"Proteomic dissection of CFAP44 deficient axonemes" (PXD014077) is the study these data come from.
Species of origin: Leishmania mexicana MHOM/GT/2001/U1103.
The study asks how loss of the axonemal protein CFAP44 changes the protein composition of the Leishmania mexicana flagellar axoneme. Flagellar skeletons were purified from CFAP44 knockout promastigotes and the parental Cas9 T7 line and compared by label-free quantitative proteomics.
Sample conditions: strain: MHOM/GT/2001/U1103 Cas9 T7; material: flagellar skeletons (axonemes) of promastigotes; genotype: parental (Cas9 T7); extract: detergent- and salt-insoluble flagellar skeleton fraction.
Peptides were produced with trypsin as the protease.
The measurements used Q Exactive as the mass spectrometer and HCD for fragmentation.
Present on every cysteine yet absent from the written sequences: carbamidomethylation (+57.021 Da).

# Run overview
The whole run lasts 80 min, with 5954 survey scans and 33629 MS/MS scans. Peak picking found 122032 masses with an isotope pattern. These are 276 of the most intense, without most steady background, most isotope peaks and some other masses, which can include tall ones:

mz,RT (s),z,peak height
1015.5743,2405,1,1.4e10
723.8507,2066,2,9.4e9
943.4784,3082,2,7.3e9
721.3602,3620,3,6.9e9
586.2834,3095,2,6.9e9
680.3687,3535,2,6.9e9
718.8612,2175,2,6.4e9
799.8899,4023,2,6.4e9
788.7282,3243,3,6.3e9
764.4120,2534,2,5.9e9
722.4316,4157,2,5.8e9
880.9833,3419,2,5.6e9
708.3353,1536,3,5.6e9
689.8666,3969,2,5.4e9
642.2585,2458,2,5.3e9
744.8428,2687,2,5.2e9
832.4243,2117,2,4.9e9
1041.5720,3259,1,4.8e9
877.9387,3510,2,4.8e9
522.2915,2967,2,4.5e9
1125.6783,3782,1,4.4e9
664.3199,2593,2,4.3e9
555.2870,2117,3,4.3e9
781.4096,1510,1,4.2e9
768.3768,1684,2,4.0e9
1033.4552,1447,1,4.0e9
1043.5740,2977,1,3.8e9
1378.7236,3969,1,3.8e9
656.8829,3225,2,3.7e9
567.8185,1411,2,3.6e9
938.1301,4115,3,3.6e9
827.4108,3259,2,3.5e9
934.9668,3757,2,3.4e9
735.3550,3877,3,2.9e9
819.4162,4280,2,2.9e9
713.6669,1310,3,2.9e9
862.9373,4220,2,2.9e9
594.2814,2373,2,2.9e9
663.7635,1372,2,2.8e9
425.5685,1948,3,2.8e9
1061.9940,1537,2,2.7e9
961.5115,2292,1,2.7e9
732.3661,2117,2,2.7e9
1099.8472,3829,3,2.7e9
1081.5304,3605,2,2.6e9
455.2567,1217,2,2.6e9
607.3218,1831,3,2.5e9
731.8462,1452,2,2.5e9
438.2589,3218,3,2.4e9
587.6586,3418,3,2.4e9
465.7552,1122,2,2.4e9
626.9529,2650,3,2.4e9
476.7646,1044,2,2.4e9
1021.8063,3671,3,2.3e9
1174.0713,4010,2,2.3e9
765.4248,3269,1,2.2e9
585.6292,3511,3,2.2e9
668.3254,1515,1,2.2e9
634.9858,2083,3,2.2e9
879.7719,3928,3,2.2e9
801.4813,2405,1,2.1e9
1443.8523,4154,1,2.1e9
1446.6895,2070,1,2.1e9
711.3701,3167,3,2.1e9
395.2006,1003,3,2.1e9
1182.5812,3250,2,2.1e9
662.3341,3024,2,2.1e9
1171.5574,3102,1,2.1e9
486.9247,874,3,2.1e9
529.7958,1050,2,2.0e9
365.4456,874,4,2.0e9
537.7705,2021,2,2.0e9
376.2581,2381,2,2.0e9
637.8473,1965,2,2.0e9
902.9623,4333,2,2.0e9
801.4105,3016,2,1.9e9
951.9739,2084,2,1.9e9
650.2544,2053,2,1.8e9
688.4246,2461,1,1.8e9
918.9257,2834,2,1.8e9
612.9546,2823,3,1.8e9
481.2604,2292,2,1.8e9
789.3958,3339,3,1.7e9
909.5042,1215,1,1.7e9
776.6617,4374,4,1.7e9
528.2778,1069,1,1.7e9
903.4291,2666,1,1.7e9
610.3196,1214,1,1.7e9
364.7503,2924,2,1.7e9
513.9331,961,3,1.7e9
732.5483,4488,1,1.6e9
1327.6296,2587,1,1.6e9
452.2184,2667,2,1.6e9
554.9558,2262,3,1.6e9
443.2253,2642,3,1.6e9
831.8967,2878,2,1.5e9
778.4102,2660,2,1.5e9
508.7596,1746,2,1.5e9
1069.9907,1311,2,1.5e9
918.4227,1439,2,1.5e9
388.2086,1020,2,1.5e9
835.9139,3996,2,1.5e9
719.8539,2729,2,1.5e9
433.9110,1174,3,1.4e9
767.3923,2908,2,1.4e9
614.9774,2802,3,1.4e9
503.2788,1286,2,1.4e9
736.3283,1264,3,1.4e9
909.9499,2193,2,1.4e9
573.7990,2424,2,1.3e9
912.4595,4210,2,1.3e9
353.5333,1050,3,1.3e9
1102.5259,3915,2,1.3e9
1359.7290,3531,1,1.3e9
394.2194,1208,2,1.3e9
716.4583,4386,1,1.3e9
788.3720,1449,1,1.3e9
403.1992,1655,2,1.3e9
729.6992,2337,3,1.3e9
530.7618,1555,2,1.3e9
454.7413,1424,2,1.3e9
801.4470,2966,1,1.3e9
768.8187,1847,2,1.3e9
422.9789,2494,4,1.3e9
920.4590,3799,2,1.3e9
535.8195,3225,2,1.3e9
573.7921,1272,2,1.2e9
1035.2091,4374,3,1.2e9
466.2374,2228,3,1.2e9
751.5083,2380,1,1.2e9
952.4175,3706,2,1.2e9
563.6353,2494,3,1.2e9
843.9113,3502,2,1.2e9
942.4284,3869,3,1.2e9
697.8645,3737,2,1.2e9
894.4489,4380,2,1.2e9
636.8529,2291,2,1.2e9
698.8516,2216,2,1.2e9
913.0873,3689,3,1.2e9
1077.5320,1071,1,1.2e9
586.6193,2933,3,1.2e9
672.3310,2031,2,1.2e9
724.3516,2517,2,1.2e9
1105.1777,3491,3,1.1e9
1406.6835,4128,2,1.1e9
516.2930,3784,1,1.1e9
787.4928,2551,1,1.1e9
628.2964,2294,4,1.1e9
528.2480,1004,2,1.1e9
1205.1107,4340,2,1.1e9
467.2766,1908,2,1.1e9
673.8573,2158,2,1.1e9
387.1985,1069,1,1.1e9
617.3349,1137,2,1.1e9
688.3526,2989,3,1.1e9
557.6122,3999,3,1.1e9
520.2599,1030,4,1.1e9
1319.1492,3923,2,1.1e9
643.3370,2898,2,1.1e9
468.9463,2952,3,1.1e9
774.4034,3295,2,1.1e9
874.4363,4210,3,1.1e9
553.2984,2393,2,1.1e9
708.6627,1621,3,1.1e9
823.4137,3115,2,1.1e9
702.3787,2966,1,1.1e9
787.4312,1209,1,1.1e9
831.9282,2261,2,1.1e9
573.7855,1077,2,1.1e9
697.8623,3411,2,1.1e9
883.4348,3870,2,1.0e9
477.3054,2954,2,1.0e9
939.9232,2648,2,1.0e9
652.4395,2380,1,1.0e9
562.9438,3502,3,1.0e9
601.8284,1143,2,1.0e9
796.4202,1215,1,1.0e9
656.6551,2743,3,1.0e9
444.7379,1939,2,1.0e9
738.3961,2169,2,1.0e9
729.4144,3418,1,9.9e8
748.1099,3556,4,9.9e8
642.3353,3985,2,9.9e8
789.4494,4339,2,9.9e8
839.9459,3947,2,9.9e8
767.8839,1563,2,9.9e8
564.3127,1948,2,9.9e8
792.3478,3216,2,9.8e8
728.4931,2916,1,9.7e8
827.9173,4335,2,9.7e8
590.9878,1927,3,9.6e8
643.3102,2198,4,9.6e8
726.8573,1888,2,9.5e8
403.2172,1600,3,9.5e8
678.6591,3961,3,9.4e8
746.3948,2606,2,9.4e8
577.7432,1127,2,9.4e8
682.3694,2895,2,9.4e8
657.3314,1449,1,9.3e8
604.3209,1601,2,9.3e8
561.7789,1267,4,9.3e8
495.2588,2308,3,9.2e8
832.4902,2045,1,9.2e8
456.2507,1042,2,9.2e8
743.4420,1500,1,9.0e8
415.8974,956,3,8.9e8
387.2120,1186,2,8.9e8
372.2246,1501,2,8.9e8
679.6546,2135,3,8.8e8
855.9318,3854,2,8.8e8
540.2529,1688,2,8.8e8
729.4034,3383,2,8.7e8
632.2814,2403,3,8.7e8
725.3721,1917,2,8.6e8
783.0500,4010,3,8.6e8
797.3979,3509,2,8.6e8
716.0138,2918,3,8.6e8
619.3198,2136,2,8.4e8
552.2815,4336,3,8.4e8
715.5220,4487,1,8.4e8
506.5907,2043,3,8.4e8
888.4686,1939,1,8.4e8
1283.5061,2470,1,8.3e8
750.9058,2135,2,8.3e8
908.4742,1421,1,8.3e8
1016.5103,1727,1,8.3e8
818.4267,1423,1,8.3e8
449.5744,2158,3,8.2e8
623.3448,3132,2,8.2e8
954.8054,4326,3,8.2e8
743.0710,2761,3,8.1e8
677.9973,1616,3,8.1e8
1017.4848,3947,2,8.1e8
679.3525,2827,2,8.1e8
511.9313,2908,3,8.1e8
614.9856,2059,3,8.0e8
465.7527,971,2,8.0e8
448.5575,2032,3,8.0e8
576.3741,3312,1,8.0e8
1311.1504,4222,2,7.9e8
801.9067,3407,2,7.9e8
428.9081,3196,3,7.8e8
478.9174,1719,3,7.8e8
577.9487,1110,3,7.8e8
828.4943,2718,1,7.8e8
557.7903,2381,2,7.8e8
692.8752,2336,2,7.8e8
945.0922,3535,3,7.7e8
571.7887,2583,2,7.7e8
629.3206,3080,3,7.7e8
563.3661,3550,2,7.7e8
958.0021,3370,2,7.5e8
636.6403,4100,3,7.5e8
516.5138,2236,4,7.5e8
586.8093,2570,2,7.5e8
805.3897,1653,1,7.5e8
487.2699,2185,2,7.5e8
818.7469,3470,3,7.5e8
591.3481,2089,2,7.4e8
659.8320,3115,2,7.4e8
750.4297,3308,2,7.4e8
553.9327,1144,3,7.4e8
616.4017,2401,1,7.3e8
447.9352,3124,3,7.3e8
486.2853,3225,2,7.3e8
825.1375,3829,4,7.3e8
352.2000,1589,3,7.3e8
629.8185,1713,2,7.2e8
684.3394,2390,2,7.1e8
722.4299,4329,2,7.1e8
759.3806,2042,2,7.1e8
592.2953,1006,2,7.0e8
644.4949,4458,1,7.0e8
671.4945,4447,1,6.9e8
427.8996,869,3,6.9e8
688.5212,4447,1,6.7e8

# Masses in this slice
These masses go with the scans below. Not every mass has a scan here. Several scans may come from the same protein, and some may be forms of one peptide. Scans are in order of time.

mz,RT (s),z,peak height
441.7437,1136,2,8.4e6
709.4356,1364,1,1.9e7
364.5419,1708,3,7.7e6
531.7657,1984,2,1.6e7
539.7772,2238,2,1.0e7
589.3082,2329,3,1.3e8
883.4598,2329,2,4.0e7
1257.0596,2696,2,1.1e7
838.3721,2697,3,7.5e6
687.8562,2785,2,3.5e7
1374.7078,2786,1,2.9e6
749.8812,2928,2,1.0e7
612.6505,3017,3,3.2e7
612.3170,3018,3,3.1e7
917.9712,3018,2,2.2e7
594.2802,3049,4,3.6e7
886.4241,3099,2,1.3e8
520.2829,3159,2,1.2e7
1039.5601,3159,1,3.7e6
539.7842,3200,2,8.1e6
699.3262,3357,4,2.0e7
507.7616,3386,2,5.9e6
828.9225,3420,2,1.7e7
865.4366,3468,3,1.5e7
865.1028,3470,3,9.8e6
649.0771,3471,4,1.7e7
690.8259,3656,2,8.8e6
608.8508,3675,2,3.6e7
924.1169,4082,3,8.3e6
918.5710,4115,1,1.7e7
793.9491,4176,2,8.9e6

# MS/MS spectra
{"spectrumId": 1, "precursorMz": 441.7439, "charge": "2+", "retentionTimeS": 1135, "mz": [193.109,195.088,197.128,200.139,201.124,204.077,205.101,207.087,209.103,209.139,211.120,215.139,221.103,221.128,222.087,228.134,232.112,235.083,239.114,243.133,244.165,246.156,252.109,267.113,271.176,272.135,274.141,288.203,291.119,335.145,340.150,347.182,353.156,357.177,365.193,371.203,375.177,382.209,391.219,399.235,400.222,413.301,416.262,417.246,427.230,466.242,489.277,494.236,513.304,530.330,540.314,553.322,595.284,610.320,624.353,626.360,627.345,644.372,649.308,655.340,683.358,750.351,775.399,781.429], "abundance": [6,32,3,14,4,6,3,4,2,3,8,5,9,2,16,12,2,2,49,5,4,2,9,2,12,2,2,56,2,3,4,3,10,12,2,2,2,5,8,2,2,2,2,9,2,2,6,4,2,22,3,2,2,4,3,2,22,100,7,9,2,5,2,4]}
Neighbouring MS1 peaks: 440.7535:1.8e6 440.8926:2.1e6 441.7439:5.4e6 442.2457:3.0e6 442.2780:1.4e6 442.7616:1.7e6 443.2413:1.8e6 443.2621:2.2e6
Ion assignments: 200.139: internal NI-CO, 211.120: a2, 215.139: internal IE-CO, 221.103: b2-H2O, 228.134: internal NI, 239.114: b2, 243.133: internal IE, 252.109: internal HN, 271.176: y2-NH3, 288.203: y2, 335.145: b3-H2O, 353.156: b3, 357.177: internal NIE, 365.193: internal HNI, 391.219: y6++, 399.235: y3-H2O, 400.222: y3-NH3, 417.246: y3, 466.242: b4, 494.236: internal HNIE, 513.304: y4-NH3, 530.330: y4, 595.284: b5, 626.360: y5-H2O, 627.345: y5-NH3, 644.372: y5, 781.429: y6
Candidate: THNIEIR
Match confidence: very strong, 99%
Also possible: none found
From: Dynein heavy chain (LMXM_28_0610, E9AZM2)

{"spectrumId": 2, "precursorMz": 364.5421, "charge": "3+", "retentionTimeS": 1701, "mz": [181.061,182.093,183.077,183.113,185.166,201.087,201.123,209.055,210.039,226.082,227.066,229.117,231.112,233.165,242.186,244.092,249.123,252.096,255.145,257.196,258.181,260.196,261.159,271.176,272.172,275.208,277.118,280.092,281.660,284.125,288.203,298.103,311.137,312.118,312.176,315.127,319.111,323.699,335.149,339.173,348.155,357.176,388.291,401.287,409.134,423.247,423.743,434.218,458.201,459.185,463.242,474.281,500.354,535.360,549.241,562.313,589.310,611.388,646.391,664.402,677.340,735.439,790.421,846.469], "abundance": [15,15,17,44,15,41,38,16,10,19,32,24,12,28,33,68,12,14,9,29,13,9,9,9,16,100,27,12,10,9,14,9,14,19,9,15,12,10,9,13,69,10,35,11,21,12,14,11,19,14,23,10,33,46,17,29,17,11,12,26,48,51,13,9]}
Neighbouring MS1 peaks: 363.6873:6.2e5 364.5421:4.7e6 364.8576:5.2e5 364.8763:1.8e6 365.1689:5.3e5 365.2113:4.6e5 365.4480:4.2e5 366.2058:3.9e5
Ion assignments: 201.123: a2, 229.117: b2, 257.196: y2-H2O, 258.181: y2-NH3, 275.208: y2, 315.127: internal DQA, 323.699: y5-H2O++, 348.155: internal AEF, 357.176: b3, 388.291: y3, 423.247: y7-H2O++, 423.743: y7-NH3++, 535.360: y4, 646.391: y5-H2O, 664.402: y5, 735.439: y6, 846.469: y7-NH3
Candidate: LDQAEFIKK
Match confidence: very strong, 99%
Also possible: none found
From: Dynein heavy chain (LMXM_28_0610, E9AZM2)

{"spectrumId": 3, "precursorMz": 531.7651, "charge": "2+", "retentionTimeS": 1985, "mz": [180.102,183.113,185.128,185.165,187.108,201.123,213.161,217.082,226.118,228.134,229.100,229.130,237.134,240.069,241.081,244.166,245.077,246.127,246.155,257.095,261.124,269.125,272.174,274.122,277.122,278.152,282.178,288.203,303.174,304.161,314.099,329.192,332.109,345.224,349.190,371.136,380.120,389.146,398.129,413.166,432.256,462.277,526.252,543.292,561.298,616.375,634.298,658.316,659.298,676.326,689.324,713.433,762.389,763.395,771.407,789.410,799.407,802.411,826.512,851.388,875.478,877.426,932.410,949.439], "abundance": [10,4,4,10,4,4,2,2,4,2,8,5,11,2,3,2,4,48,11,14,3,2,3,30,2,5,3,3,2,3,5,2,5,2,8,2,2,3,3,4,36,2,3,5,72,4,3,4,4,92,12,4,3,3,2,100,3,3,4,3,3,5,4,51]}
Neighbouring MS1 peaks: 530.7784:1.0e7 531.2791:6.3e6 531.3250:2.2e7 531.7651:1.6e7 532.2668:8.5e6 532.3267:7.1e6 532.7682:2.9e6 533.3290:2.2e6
Ion assignments: 187.108: internal SV, 217.082: internal ES, 229.130: y2-NH3, 245.077: internal DE, 246.127: a2, 246.155: y2, 274.122: b2, 314.099: internal DES-H2O, 332.109: internal DES, 345.224: y3, 389.146: internal CID, 432.256: y4, 543.292: y5-H2O, 561.298: y5, 658.316: y6-H2O, 659.298: y6-NH3, 676.326: y6, 789.410: y7, 932.410: y8-NH3, 949.439: y8
Candidate: ICIDESVAR
Match confidence: very strong, 99%
Also possible: none found
From: Dynein heavy chain (LMXM_28_0610, E9AZM2)

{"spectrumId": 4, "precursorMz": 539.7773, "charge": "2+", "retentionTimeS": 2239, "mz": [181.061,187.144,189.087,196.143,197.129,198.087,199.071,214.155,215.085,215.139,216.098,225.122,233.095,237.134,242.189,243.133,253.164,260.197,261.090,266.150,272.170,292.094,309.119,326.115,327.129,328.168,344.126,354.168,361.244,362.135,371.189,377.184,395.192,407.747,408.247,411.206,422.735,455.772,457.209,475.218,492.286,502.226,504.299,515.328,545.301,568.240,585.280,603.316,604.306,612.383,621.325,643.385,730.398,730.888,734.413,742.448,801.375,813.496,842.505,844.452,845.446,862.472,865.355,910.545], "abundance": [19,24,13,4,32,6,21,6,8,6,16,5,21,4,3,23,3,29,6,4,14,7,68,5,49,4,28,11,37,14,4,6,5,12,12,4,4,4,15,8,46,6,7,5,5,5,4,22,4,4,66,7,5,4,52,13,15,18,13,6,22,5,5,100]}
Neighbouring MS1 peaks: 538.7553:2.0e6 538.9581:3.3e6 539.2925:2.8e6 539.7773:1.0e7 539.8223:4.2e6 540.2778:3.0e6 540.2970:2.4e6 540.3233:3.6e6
Ion assignments: 189.087: a2, 199.071: b2-H2O, 242.189: y2-H2O, 260.197: y2, 327.129: b3-H2O, 344.126: internal EMT-H2O, 361.244: y3, 362.135: internal EMT, 422.735: y7-H2O++, 492.286: y4, 603.316: y5-H2O, 604.306: y5-NH3, 621.325: y5, 734.413: y6, 844.452: y7-H2O, 845.446: y7-NH3, 862.472: y7
Candidate: ESQIEMTLK
Match confidence: very strong, 99%
Also possible: none found
From: Dynein heavy chain (LMXM_28_0610, E9AZM2)
Probable co-eluting peptide: APPAVQLQVR, charge 2, m/z 539.82; its peaks: 266.150: b3, 515.328: y4, 643.385: y5, 813.496: y7, 910.545: y8

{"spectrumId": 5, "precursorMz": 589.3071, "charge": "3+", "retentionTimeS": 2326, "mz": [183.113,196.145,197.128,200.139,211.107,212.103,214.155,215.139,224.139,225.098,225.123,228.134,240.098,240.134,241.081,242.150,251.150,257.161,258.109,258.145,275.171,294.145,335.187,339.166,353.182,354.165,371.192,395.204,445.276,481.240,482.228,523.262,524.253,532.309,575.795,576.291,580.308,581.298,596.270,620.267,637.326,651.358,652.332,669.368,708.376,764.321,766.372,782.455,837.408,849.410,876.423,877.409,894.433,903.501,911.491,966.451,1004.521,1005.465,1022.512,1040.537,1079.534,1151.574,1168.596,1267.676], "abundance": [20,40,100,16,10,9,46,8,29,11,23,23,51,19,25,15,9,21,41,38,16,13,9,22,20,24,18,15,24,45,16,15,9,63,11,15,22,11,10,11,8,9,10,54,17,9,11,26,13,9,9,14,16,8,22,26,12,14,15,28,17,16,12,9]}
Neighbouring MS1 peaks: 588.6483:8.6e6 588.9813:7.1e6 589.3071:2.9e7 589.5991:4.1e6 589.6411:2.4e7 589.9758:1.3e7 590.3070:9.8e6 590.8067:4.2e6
Ion assignments: 200.139: internal QV-CO, 214.155: a2, 224.139: b2-H2O, 225.098: internal HS, 225.123: b2-NH3, 228.134: internal QV, 240.098: internal EQ-H2O, 242.150: b2, 251.150: internal LH, 257.161: y2-H2O, 258.109: internal EQ, 258.145: y2-NH3, 275.171: y2, 335.187: y6++, 353.182: b3-H2O, 354.165: b3-NH3, 371.192: b3, 395.204: internal LHSG, 445.276: y4, 481.240: b4-H2O, 482.228: b4-NH3, 532.309: y5, 575.795: y10-H2O++, 576.291: y10-NH3++, 580.308: b5-H2O, 581.298: b5-NH3, 651.358: y6-H2O, 669.368: y6, 782.455: y7, 837.408: b7-H2O, 911.491: y8, 966.451: b8-H2O, 1040.537: y9, 1079.534: b9-H2O, 1151.574: y10-NH3, 1168.596: y10
Candidate: QLEQVQEELHSGLQK
Match confidence: very strong, 99%
Also possible: none found
From: Dynein heavy chain (LMXM_28_0610, E9AZM2)

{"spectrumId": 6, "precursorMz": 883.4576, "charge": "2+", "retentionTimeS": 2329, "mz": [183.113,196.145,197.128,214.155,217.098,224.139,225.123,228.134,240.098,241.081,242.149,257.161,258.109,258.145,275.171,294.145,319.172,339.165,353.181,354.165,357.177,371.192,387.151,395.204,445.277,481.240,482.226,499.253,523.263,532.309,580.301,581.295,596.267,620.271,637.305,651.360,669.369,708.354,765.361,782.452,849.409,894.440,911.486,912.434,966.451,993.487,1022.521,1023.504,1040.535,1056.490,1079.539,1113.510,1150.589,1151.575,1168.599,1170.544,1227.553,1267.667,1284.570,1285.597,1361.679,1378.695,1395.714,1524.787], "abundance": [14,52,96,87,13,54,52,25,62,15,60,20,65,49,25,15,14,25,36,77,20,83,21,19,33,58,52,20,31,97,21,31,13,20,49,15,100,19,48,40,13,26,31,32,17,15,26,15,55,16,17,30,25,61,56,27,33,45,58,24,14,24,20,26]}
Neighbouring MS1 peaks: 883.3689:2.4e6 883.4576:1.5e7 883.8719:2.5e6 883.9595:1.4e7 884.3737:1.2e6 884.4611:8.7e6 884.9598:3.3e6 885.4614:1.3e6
Same neutral mass as scan 5, at another charge and at about the same time. The peaks in common include that scan's y2, y4, y5, y6, y7, y8, y9 and y10.
Ion assignments: 214.155: a2, 224.139: b2-H2O, 225.123: b2-NH3, 228.134: internal QV, 240.098: internal EQ-H2O, 242.149: b2, 257.161: y2-H2O, 258.109: internal EQ, 258.145: y2-NH3, 275.171: y2, 339.165: internal EQV-H2O, 353.181: b3-H2O, 354.165: b3-NH3, 357.177: internal EQV, 371.192: b3, 387.151: internal QEE, 395.204: internal LHSG, 445.277: y4, 481.240: b4-H2O, 482.226: b4-NH3, 499.253: b4, 532.309: y5, 581.295: b5-NH3, 651.360: y6-H2O, 669.369: y6, 782.452: y7, 911.486: y8, 966.451: b8-H2O, 1022.521: y9-H2O, 1023.504: y9-NH3, 1040.535: y9, 1079.539: b9-H2O, 1150.589: y10-H2O, 1151.575: y10-NH3, 1168.599: y10, 1267.667: y11, 1378.695: y12-NH3, 1395.714: y12
Candidate: QLEQVQEELHSGLQK
Match confidence: very strong, 99%
Also possible: none found
From: Dynein heavy chain (LMXM_28_0610, E9AZM2)
Probable co-eluting peptide: FSSCGGGGGSFGAGGGFGSR, charge 2, m/z 883.37; its peaks: 319.172: y3, 523.263: y5, 637.305: y7, 765.361: y9, 912.434: y10, 1056.490: y12, 1113.510: y13, 1227.553: y15, 1284.570: y16

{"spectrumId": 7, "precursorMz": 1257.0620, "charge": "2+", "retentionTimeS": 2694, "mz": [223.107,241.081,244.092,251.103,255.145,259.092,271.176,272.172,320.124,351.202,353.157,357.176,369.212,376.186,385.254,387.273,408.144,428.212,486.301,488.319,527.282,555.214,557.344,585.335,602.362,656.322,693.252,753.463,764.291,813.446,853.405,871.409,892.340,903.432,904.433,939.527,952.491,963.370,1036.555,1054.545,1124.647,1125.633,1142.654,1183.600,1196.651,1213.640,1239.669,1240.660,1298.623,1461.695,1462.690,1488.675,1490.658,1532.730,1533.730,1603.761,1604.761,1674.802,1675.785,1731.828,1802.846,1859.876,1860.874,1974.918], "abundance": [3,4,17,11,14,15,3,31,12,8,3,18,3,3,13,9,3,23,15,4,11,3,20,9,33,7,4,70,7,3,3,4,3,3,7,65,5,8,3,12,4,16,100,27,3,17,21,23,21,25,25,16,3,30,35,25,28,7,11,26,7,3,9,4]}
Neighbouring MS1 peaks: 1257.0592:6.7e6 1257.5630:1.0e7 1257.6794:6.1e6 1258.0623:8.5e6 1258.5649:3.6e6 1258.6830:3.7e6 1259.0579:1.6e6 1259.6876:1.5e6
Ion assignments: 223.107: internal SY-CO, 251.103: internal SY, 255.145: y2-NH3, 272.172: y2, 320.124: b3-H2O, 369.212: internal PVAT, 385.254: y3, 486.301: y4, 557.344: y5, 693.252: b8-H2O, 753.463: y7, 764.291: b9-H2O, 892.340: b11-H2O, 939.527: y9, 963.370: b12-H2O, 1036.555: y10-H2O, 1054.545: y10, 1183.600: y11, 1298.623: y12, 1461.695: y13, 1462.690: y13 M+1, 1532.730: y14, 1533.730: y14 M+1, 1603.761: y15, 1604.761: y15 M+1, 1674.802: y16, 1731.828: y17, 1802.846: y18, 1859.876: y19
Candidate: SSYSDGGGAGAAAYDEDGEPVATLPR
Match confidence: very strong, 99%
Also possible: none found
From: Dynein heavy chain (LMXM_28_0610, E9AZM2)

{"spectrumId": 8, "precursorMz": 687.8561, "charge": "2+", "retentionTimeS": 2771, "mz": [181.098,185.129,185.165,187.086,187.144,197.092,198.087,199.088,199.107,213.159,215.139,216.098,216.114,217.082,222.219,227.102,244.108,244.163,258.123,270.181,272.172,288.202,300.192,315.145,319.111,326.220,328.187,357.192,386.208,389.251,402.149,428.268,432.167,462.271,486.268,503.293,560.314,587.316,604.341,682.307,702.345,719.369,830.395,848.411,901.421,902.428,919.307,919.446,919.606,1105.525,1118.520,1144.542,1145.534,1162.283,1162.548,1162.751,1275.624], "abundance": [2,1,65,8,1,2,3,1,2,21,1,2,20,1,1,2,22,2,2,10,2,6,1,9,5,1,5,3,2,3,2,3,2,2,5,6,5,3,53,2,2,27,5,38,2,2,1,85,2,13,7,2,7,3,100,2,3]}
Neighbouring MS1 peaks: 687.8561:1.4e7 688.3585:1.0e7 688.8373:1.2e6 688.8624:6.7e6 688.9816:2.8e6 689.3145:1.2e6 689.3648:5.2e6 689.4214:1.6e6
Ion assignments: 185.165: a2, 187.144: internal TI-CO, 198.087: internal TN-H2O, 213.159: b2, 215.139: internal TI, 216.098: internal TN, 216.114: internal GW-CO, 217.082: internal DT, 244.108: internal GW, 258.123: internal WA, 270.181: b3, 288.202: y2, 315.145: internal GWA, 357.192: internal IGW, 389.251: y3, 486.268: y4-NH3, 503.293: y4, 587.316: y5-NH3, 604.341: y5, 702.345: y6-NH3, 719.369: y6, 830.395: y7-H2O, 848.411: y7, 902.428: y8-NH3, 919.446: y8, 1105.525: y9, 1144.542: y10-H2O, 1162.548: y10, 1275.624: y11
Candidate: VIGWAEDTNTIR
Match confidence: very strong, 99%
Also possible: none found
From: Dynein heavy chain (LMXM_28_0610, E9AZM2)

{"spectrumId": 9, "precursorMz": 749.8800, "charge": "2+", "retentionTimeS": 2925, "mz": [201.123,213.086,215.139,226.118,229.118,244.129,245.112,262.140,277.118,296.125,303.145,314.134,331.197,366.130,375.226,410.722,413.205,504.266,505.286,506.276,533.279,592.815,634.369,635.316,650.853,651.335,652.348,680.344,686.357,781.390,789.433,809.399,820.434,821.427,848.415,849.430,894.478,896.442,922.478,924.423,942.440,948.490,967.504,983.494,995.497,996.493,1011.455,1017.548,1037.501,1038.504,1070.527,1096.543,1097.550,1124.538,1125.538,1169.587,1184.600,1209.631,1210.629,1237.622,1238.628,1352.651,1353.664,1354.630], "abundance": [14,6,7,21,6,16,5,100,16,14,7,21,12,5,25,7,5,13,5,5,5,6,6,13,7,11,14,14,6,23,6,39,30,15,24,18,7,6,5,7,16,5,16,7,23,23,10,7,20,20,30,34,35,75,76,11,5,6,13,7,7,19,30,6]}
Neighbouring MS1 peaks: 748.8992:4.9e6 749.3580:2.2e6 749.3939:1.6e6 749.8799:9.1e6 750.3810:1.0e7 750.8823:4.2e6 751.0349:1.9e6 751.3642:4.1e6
Ion assignments: 201.123: b2, 244.129: y2-H2O, 245.112: y2-NH3, 262.140: y2, 366.130: internal SDY, 375.226: y3, 504.266: y4, 533.279: internal YRNV, 635.316: b5, 651.335: y5, 967.504: a8, 995.497: b8, 996.493: b8 M+1, 1096.543: a9, 1097.550: a9 M+1, 1124.538: b9, 1125.538: b9 M+1, 1209.631: a10, 1237.622: b10, 1238.628: b10 M+1, 1352.651: b11, 1353.664: b11 M+1
Candidate: LSDYRNVFELDK
Match confidence: very strong, 99%
Also possible: none found
From: Dynein heavy chain (LMXM_28_0610, E9AZM2)

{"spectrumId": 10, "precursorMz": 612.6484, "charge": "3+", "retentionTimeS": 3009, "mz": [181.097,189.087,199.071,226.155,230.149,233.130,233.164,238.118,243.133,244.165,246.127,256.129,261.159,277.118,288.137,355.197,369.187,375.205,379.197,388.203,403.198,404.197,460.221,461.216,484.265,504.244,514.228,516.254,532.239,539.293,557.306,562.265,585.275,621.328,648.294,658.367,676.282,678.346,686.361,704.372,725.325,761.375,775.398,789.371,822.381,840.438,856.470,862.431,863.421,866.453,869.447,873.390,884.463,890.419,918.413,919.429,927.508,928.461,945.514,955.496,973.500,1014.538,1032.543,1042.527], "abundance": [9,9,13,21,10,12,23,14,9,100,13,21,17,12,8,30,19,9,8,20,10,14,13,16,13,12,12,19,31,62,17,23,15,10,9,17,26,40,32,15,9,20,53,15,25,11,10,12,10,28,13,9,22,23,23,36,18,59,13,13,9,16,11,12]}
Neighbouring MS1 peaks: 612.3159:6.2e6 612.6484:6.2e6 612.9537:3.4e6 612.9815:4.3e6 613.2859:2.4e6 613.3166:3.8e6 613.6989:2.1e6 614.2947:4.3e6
Ion assignments: 189.087: a2, 199.071: b2-H2O, 226.155: y2-H2O, 238.118: internal ASP-H2O, 244.165: y2, 256.129: internal ASP, 355.197: y3-H2O, 379.197: y7-H2O++, 388.203: y7++, 403.198: internal PGTF, 532.239: internal PGTFE, 539.293: b5-H2O, 557.306: b5, 621.328: y5, 678.346: y6, 686.361: b6-H2O, 704.372: b6, 775.398: y7, 862.431: y8, 884.463: b8-H2O, 955.496: b9-H2O, 1042.527: b10-H2O
Candidate: ESALRFPTASPGTFEPK with an M+1 precursor
Match confidence: strong, 90%
Also possible: none found
From: Dynein heavy chain (LMXM_28_0610, E9AZM2)

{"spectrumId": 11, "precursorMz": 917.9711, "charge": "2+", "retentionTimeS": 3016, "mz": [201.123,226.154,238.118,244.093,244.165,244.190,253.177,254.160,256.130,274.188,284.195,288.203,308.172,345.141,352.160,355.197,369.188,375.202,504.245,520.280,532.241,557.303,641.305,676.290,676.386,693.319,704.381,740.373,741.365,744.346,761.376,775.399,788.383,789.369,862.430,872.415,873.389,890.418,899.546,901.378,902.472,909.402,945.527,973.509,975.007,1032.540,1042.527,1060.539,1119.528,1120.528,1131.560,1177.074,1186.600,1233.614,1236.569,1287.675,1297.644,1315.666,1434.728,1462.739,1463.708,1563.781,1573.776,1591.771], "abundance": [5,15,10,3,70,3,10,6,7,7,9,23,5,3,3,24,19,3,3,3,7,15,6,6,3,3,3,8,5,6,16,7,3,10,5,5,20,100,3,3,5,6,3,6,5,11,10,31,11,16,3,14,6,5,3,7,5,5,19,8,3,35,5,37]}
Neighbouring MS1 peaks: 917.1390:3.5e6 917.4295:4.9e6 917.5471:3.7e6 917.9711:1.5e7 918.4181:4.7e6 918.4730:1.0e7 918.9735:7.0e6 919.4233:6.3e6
Ion assignments: 226.154: y2-H2O, 238.118: internal ASP-H2O, 244.165: y2, 256.130: internal ASP, 355.197: y3-H2O, 520.280: y4, 532.241: internal PGTFE, 557.303: b5, 704.381: b6, 775.399: y7, 862.430: y8, 902.472: b8, 973.509: b9, 1032.540: a10, 1042.527: b10-H2O, 1060.539: b10, 1131.560: y11, 1287.675: a13, 1297.644: b13-H2O, 1315.666: b13, 1434.728: y13, 1462.739: b14, 1563.781: a15, 1573.776: b15-H2O, 1591.771: b15
Candidate: ESALRFPTASPGTFEPK
Match confidence: very strong, 99%
Also possible: none found
From: Dynein heavy chain (LMXM_28_0610, E9AZM2)
Probable co-eluting peptide: VAHFDAVNETTVTQDPISEQMVCR, charge 3, m/z 916.43; its peaks: 308.172: b3, 641.305: b6, 693.319: y5, 740.373: b7, 1119.528: y9

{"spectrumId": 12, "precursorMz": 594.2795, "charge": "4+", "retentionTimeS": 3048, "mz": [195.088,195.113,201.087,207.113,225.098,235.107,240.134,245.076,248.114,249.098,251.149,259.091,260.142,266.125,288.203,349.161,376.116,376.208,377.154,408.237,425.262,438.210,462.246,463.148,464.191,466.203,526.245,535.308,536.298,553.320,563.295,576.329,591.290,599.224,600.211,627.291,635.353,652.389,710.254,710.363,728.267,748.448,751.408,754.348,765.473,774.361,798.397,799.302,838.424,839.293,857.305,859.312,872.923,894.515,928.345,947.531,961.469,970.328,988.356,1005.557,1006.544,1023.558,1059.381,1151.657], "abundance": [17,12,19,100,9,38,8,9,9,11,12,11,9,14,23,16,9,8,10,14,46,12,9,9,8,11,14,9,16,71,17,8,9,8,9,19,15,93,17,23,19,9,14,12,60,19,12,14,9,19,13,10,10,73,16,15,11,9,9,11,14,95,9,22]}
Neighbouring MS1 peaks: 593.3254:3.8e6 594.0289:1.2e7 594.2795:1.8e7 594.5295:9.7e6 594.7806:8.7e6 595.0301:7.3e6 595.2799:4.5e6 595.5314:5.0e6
Ion assignments: 195.088: internal GH, 201.087: internal AE, 207.113: a2, 225.098: internal HS, 235.107: b2, 245.076: internal DE, 251.149: internal HL, 259.091: internal EE, 260.142: internal MK, 266.125: internal QH, 288.203: y2, 376.116: internal MDE, 408.237: y3-NH3, 425.262: y3, 463.148: internal SMDE, 535.308: y4-H2O, 536.298: y4-NH3, 553.320: y4, 576.329: y9++, 652.389: y5, 748.448: y6-NH3, 765.473: y6, 872.923: y14++, 894.515: y7, 1023.558: y8, 1151.657: y9
Candidate: YAEAGHSMDEMKEEIVQHLR with an M+1 precursor
Match confidence: very strong, 99%
Also possible: none found
From: Dynein heavy chain (LMXM_28_0610, E9AZM2)

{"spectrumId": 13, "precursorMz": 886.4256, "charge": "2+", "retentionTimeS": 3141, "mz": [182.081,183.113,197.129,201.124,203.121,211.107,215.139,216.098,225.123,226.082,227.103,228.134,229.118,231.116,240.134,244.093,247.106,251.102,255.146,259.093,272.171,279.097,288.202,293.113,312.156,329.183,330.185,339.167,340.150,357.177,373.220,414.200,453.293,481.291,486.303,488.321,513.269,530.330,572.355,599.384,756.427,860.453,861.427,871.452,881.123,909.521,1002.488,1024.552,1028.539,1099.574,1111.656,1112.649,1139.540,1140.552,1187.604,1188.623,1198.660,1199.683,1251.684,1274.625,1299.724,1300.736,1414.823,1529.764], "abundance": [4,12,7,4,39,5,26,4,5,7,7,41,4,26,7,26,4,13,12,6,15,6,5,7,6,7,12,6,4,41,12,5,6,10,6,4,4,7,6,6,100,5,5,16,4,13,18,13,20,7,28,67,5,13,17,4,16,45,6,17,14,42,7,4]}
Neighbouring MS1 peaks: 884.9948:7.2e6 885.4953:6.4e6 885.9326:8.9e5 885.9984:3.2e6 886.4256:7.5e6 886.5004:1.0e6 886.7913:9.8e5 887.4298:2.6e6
Ion assignments: 203.121: a2, 231.116: b2, 288.202: y2, 330.185: b3, 530.330: y4, 756.427: y6, 871.452: y7, 1002.488: y8, 1139.540: y9
Candidate: MVVN(+0.98)STHMDPEELLR
Match confidence: weak, 60%
Also possible: MVVNSTHMDPEELLR with an M+1 precursor (very weak, 30%)
Either deamidation, or the instrument picked a heavier isotope.
From: Dynein heavy chain (LMXM_28_0610, E9AZM2)

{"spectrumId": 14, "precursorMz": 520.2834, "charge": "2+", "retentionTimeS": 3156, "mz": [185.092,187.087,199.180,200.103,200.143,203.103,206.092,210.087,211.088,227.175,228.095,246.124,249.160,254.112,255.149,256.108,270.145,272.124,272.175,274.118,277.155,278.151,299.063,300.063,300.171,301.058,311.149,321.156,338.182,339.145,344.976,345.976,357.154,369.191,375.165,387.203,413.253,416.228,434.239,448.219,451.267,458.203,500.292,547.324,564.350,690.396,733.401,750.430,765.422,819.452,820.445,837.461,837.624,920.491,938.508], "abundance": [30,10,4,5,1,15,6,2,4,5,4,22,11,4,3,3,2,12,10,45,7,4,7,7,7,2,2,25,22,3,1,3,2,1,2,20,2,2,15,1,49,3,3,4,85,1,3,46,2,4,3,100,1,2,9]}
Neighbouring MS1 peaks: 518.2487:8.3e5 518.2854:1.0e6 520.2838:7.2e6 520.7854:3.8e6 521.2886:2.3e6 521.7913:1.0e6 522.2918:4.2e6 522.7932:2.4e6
Ion assignments: 185.092: b2-H2O, 199.180: internal IL-CO, 203.103: b2, 227.175: internal IL, 246.124: internal SW-CO, 249.160: internal LY-CO, 256.108: internal SW-H2O, 272.124: b3-H2O, 272.175: internal WI-CO, 274.118: internal SW, 277.155: internal LY, 300.171: internal WI, 321.156: y2-NH3, 338.182: y2, 357.154: internal TSW-H2O, 369.191: internal SWI-H2O, 375.165: internal TSW, 387.203: internal SWI, 413.253: internal WIL, 434.239: y3-NH3, 451.267: y3, 458.203: b4-H2O, 547.324: y4-NH3, 564.350: y4, 733.401: y5-NH3, 750.430: y5, 819.452: y6-H2O, 837.461: y6, 920.491: y7-H2O, 938.508: y7
Candidate: TTSWILYR
Match confidence: very strong, 99%
Also possible: none found
From: Dynein heavy chain (LMXM_28_0610, E9AZM2)

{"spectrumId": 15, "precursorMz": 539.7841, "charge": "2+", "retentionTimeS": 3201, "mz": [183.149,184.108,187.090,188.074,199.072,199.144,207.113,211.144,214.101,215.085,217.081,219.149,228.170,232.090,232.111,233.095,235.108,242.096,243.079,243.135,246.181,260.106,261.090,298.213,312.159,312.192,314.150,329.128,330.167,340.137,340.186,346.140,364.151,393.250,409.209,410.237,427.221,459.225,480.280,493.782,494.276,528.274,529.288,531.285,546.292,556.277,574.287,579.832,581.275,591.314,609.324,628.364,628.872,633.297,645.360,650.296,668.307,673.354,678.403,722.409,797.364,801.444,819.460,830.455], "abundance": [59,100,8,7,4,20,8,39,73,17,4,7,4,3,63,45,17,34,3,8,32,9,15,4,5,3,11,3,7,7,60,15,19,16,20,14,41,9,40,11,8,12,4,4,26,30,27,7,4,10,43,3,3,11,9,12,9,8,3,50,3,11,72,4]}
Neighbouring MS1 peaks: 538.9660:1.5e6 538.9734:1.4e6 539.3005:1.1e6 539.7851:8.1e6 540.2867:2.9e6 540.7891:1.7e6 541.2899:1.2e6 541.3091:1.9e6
Ion assignments: 228.170: y2-H2O, 232.111: a2, 242.096: b2-H2O, 243.079: b2-NH3, 246.181: y2, 260.106: b2, 330.167: internal LES, 340.137: b3-NH3, 340.186: internal PLE, 346.140: internal ESF-H2O, 364.151: internal ESF, 393.250: y3, 410.237: y7++, 427.221: internal PLES, 480.280: y4, 574.287: internal PLESF, 581.275: b5-H2O, 591.314: y5-H2O, 609.324: y5, 668.307: b6-H2O, 673.354: internal PLESFV, 722.409: y6, 801.444: y7-H2O, 819.460: y7
Candidate: QMPLESFVK
Match confidence: very strong, 99%
Also possible: none found
From: Dynein heavy chain (LMXM_28_0610, E9AZM2)

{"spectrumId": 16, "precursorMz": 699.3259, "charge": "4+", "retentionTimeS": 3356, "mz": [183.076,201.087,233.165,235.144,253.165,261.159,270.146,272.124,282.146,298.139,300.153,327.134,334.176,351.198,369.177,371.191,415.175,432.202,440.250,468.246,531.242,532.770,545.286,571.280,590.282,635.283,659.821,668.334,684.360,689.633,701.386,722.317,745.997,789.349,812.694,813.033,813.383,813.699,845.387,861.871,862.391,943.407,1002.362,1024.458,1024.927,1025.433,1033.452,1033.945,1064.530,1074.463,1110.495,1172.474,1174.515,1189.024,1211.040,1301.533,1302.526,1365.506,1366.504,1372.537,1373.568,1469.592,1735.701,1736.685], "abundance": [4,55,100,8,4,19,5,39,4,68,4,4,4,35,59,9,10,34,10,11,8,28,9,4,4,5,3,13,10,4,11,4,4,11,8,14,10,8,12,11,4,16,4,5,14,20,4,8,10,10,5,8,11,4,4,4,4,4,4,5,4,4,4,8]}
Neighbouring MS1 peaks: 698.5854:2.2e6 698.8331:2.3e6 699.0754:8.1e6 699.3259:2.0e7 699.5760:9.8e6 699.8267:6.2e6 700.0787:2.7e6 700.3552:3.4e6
Ion assignments: 183.076: internal AE-H2O, 201.087: internal AE, 233.165: a2, 261.159: b2, 272.124: internal AEA, 282.146: internal EAV-H2O, 298.139: internal PAE, 300.153: internal EAV, 327.134: internal YY, 334.176: internal AVY, 351.198: y5++, 369.177: internal PAEA, 371.191: internal AEAV, 415.175: y3-NH3, 432.202: y3, 468.246: internal PAEAV, 532.770: y8++, 571.280: y4-NH3, 590.282: y9++, 659.821: y10-NH3++, 668.334: y10++, 684.360: y5-NH3, 701.386: y5, 722.317: y16+++, 745.997: y17+++, 812.694: y19+++, 813.033: y19+++ M+1, 861.871: y13-NH3++, 943.407: y14-NH3++, 1024.927: y15-NH3++, 1025.433: y15-NH3++ M+1, 1033.452: y15++, 1033.945: y15++ M+1, 1064.530: y8, 1074.463: y16-NH3++, 1174.515: y18-NH3++
Candidate: FLPAEAVYYCEDRDSFELRPCR with an M+1 precursor
Match confidence: strong, 90%
Also possible: none found
From: Dynein heavy chain (LMXM_28_0610, E9AZM2)

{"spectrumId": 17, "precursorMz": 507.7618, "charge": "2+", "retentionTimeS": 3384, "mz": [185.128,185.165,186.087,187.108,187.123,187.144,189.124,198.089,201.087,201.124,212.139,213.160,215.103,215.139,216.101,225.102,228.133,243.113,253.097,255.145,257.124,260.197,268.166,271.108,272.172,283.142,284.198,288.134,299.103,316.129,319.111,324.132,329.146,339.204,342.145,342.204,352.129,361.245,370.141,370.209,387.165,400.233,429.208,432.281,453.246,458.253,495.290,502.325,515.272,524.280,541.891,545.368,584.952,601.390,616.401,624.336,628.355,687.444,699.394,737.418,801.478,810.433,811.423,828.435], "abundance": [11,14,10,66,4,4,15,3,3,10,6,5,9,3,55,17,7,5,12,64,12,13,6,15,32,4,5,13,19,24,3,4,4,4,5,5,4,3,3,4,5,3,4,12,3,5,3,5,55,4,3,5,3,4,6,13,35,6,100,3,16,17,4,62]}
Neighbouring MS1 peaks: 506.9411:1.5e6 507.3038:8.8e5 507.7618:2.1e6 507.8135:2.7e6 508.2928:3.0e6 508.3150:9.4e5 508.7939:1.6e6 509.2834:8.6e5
Ion assignments: 185.128: internal AI, 201.087: internal EA, 255.145: y2-NH3, 272.172: y2, 288.134: a2, 316.129: b2, 387.165: b3, 458.253: y3, 515.272: y4, 628.355: y5, 699.394: y6, 810.433: y7-H2O, 828.435: y7
Candidate: WEAIGWPR
Match confidence: very strong, 99%
Also possible: none found
From: Dynein heavy chain (LMXM_28_0610, E9AZM2)

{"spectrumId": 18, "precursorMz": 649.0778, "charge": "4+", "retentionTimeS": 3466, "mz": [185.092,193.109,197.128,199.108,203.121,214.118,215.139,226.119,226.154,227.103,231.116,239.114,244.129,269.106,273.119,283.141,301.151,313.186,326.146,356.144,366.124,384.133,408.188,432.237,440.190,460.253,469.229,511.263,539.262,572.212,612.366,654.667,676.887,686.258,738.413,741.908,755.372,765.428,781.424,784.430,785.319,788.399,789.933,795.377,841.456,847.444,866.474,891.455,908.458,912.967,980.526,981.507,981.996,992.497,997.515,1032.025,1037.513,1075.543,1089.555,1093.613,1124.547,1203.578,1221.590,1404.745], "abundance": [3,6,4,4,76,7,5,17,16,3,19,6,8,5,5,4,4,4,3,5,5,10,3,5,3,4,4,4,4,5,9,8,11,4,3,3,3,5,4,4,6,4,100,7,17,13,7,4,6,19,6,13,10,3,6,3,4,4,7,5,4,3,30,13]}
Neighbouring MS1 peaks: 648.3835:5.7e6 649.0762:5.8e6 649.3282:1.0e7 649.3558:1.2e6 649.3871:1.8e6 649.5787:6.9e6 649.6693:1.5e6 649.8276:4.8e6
Ion assignments: 199.108: internal PE-CO, 203.121: a2, 214.118: internal VN, 227.103: internal PE, 231.116: b2, 239.114: internal TH, 269.106: internal HM, 273.119: y2-NH3, 283.141: internal VNS-H2O, 301.151: internal VNS, 313.186: internal VVN, 326.146: internal STH, 356.144: internal PEE, 384.133: internal HMD, 440.190: internal NSTH, 460.253: y4, 469.229: internal PEEL, 612.366: y11++, 654.667: y17+++, 676.887: y12++, 738.413: internal PEELLR, 755.372: y20+++, 781.424: y14-NH3++, 784.430: y7, 788.399: y21+++, 789.933: y14++, 841.456: y8, 847.444: y15++, 912.967: y16++, 980.526: y9-NH3, 981.507: y17++, 1032.025: y18++, 1075.543: y19++, 1093.613: y10-NH3
Candidate: MVVNSTHMDPEELLRGPNLAVDR
Match confidence: very strong, 99%
Also possible: none found
From: Dynein heavy chain (LMXM_28_0610, E9AZM2)

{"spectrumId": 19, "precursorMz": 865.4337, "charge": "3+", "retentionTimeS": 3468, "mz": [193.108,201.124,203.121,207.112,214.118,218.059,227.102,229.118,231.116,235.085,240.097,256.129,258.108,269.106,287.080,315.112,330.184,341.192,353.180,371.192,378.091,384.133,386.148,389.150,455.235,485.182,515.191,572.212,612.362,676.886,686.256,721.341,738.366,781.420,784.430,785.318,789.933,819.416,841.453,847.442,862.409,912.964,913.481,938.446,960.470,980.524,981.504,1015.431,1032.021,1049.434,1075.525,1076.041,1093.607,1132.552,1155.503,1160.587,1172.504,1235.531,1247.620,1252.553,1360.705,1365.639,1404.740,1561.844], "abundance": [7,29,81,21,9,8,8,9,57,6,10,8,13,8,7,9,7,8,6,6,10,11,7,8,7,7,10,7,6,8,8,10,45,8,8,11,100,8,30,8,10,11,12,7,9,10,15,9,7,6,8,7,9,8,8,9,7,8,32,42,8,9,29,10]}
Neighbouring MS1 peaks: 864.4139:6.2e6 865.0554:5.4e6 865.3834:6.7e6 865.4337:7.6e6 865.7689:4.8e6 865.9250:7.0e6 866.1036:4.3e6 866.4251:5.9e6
Ion assignments: 203.121: a2, 214.118: internal VN, 227.102: internal PE, 231.116: b2, 269.106: internal HM, 330.184: b3, 384.133: internal HMD, 485.182: internal THMD, 612.362: y11++, 676.886: y12++, 781.420: y14-NH3++, 784.430: y7, 789.933: y14++, 841.453: y8, 847.442: y15++, 912.964: y16++, 980.524: y9-NH3, 981.504: y17++, 1015.431: b9, 1032.021: y18++, 1075.525: y19++, 1093.607: y10-NH3, 1132.552: y20++, 1561.844: y14-NH3
Candidate: MVVNSTHMDPEELLRGPNLAVDR with an M+1 precursor
Match confidence: very strong, 99%
Also possible: none found
From: Dynein heavy chain (LMXM_28_0610, E9AZM2)

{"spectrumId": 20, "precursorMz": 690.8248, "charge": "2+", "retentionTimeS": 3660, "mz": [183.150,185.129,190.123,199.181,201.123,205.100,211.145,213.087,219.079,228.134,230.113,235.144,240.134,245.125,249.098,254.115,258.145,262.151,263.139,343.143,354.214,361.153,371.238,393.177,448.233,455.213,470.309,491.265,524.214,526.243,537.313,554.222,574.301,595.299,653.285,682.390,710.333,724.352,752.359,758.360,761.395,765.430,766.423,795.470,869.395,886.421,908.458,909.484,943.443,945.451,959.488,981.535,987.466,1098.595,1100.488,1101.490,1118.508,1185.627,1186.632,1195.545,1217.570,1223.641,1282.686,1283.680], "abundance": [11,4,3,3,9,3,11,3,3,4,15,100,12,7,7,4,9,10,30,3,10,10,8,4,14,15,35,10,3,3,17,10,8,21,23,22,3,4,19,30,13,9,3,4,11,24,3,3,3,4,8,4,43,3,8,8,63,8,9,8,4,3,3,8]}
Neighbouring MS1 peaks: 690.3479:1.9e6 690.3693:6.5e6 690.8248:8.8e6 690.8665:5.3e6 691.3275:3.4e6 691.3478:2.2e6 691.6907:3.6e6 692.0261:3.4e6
Ion assignments: 230.113: internal TQ, 235.144: a2, 245.125: b2-H2O, 262.151: y2, 263.139: b2, 343.143: internal MTQ-H2O, 361.153: internal MTQ, 393.177: internal TQY, 448.233: y3, 524.214: internal MTQY, 595.299: y4, 758.360: y5, 869.395: y6-NH3, 886.421: y6, 987.466: y7, 1100.488: y8-H2O, 1101.490: b8-H2O, 1118.508: y8, 1217.570: y9
Candidate: YVMTQYFWSR
Match confidence: very strong, 99%
Also possible: none found
From: Dynein heavy chain (LMXM_28_0610, E9AZM2)

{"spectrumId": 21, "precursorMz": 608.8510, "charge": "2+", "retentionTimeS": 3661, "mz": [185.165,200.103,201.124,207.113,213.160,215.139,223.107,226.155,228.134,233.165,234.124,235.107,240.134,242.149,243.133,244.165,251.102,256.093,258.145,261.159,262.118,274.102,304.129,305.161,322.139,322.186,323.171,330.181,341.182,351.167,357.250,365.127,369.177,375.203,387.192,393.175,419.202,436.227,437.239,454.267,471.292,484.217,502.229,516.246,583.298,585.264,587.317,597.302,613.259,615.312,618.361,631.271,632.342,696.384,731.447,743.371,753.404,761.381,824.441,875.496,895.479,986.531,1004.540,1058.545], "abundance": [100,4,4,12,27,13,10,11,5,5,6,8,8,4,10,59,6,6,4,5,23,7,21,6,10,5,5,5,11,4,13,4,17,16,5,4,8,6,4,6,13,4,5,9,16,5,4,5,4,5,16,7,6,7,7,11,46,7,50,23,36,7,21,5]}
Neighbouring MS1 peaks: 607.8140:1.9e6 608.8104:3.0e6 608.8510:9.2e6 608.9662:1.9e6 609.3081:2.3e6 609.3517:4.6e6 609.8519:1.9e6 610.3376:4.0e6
Ion assignments: 185.165: a2, 213.160: b2, 226.155: y2-H2O, 240.134: internal GSL-H2O, 244.165: y2, 256.093: internal EGS-H2O, 258.145: internal GSL, 274.102: internal EGS, 357.250: y3, 375.203: internal LFN, 454.267: y4-NH3, 471.292: y4, 618.361: y5, 731.447: y6, 875.496: y8, 986.531: y9-H2O, 1004.540: y9
Candidate: VLEGSLFNLPK
Match confidence: very strong, 99%
Also possible: none found
From: Dynein heavy chain (LMXM_28_0610, E9AZM2)

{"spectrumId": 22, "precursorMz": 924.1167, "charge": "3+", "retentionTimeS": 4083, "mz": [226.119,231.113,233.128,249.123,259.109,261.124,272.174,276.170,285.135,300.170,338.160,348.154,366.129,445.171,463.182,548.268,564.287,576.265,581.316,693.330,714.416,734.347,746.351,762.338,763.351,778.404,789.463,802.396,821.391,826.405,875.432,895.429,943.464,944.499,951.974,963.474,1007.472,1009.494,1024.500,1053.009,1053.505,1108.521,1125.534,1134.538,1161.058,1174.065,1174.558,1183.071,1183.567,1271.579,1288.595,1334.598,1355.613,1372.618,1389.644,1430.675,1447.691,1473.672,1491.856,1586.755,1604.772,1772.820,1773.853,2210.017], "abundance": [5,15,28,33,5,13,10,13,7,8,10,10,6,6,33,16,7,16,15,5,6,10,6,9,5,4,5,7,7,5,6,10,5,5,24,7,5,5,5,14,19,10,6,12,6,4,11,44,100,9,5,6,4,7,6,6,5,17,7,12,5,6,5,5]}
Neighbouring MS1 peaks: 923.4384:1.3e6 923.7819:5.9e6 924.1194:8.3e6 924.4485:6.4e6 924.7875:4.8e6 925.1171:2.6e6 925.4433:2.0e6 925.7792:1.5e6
Ion assignments: 233.128: internal PY-CO, 249.123: a2, 259.109: b2-H2O, 261.124: internal PY, 272.174: internal LW-CO, 276.170: internal FK, 300.170: internal LW, 348.154: internal PYS, 366.129: internal YSD, 463.182: internal PYSD, 564.287: y4-NH3, 576.265: internal PYSDL, 581.316: y4, 693.330: y5-NH3, 734.347: b6-H2O, 802.396: y12++, 821.391: y6-NH3, 895.429: y13++, 943.464: y14-NH3++, 951.974: y14++, 1007.472: y7-NH3, 1009.494: y15++, 1024.500: y7, 1053.009: y16++, 1053.505: y16++ M+1, 1108.521: y8-NH3, 1125.534: y8, 1134.538: y17++, 1174.065: y18-H2O++, 1174.558: y18-NH3++, 1183.071: y18++, 1183.567: y18++ M+1, 1271.579: y9-NH3, 1288.595: y9, 1372.618: y10-NH3, 1389.644: y10, 1473.672: y11-NH3, 1586.755: y12-NH3, 1772.820: y13-NH3
Candidate: EFKPYSDLWLTTYTWQESYRR with an M+1 precursor
Match confidence: very strong, 99%
Also possible: none found
From: Dynein heavy chain (LMXM_28_0610, E9AZM2)

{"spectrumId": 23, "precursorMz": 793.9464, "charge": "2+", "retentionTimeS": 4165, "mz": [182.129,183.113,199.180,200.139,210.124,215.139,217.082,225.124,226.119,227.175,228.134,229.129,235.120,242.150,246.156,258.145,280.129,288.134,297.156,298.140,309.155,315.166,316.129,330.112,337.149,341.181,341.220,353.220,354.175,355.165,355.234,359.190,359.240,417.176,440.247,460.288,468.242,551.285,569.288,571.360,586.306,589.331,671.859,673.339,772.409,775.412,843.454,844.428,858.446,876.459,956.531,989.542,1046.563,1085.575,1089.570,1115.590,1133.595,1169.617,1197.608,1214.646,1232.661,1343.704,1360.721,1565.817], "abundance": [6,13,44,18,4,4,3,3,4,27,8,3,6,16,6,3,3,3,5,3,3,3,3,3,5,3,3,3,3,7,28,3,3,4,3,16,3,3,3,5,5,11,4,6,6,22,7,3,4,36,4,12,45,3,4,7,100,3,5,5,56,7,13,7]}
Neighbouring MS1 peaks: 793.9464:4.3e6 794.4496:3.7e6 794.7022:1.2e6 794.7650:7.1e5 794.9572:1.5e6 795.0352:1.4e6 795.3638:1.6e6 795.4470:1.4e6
Ion assignments: 199.180: a2, 200.139: internal QV-CO, 215.139: internal LT, 227.175: b2, 228.134: internal QV, 229.129: y2-NH3, 242.150: internal LQ, 246.156: y2, 258.145: internal SGL, 288.134: internal TW, 297.156: internal QVS-H2O, 315.166: internal QVS, 316.129: internal WE, 341.220: internal LQV, 355.234: b3, 359.190: internal SGLT, 359.240: y3, 417.176: internal TWE, 460.288: y4, 589.331: y5, 671.859: y12-H2O++, 775.412: y6, 858.446: y7-H2O, 876.459: y7, 989.542: y8, 1046.563: y9, 1115.590: y10-H2O, 1133.595: y10, 1214.646: y11-H2O, 1232.661: y11, 1343.704: y12-NH3, 1360.721: y12
Candidate: LLQVSGLTWETLAR
Match confidence: very strong, 99%
Also possible: none found
From: Dynein heavy chain (LMXM_28_0610, E9AZM2)

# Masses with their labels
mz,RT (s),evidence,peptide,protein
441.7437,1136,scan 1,THNIEIR,Dynein heavy chain (E9AZM2)
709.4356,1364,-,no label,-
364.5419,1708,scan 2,LDQAEFIKK,Dynein heavy chain (E9AZM2)
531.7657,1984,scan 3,ICIDESVAR,Dynein heavy chain (E9AZM2)
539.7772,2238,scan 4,ESQIEMTLK,Dynein heavy chain (E9AZM2)
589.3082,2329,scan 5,QLEQVQEELHSGLQK,Dynein heavy chain (E9AZM2)
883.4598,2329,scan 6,QLEQVQEELHSGLQK,Dynein heavy chain (E9AZM2)
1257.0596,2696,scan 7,SSYSDGGGAGAAAYDEDGEPVATLPR,Dynein heavy chain (E9AZM2)
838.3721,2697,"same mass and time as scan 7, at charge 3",SSYSDGGGAGAAAYDEDGEPVATLPR,Dynein heavy chain (E9AZM2)
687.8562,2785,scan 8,VIGWAEDTNTIR,Dynein heavy chain (E9AZM2)
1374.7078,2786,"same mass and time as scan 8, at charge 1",VIGWAEDTNTIR,Dynein heavy chain (E9AZM2)
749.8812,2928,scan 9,LSDYRNVFELDK,Dynein heavy chain (E9AZM2)
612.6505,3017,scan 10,ESALRFPTASPGTFEPK with an M+1 precursor,Dynein heavy chain (E9AZM2)
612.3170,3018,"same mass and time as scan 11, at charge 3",ESALRFPTASPGTFEPK,Dynein heavy chain (E9AZM2)
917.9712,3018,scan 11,ESALRFPTASPGTFEPK,Dynein heavy chain (E9AZM2)
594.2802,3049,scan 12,YAEAGHSMDEMKEEIVQHLR with an M+1 precursor,Dynein heavy chain (E9AZM2)
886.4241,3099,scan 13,MVVN(+0.98)STHMDPEELLR (uncertain),Dynein heavy chain (E9AZM2)
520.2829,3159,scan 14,TTSWILYR,Dynein heavy chain (E9AZM2)
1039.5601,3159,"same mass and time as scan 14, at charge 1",TTSWILYR,Dynein heavy chain (E9AZM2)
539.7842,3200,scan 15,QMPLESFVK,Dynein heavy chain (E9AZM2)
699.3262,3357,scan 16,FLPAEAVYYCEDRDSFELRPCR with an M+1 precursor,Dynein heavy chain (E9AZM2)
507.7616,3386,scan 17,WEAIGWPR,Dynein heavy chain (E9AZM2)
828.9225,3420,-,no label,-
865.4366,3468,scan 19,MVVNSTHMDPEELLRGPNLAVDR with an M+1 precursor,Dynein heavy chain (E9AZM2)
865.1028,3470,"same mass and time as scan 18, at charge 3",MVVNSTHMDPEELLRGPNLAVDR,Dynein heavy chain (E9AZM2)
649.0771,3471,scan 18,MVVNSTHMDPEELLRGPNLAVDR,Dynein heavy chain (E9AZM2)
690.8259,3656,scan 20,YVMTQYFWSR,Dynein heavy chain (E9AZM2)
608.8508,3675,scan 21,VLEGSLFNLPK,Dynein heavy chain (E9AZM2)
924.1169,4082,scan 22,EFKPYSDLWLTTYTWQESYRR with an M+1 precursor,Dynein heavy chain (E9AZM2)
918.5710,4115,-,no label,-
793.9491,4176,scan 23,LLQVSGLTWETLAR,Dynein heavy chain (E9AZM2)

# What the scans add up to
- Scans 1, 2, 3, 4, 5, 6, 7, 8, 9, 10, 11, 12, 13, 14, 15, 16, 17, 18, 19, 20, 21, 22 and 23: 20 peptides of Dynein heavy chain (LMXM_28_0610, E9AZM2). These scans cover residues 49-65, 98-111, 149-182, 194-219, 246-253, 321-352, 403-413, 416-424, 585-594, 645-673, 796-803, 815-829, 866-872, 892-924 and 1039-1047 of its 4231 residues.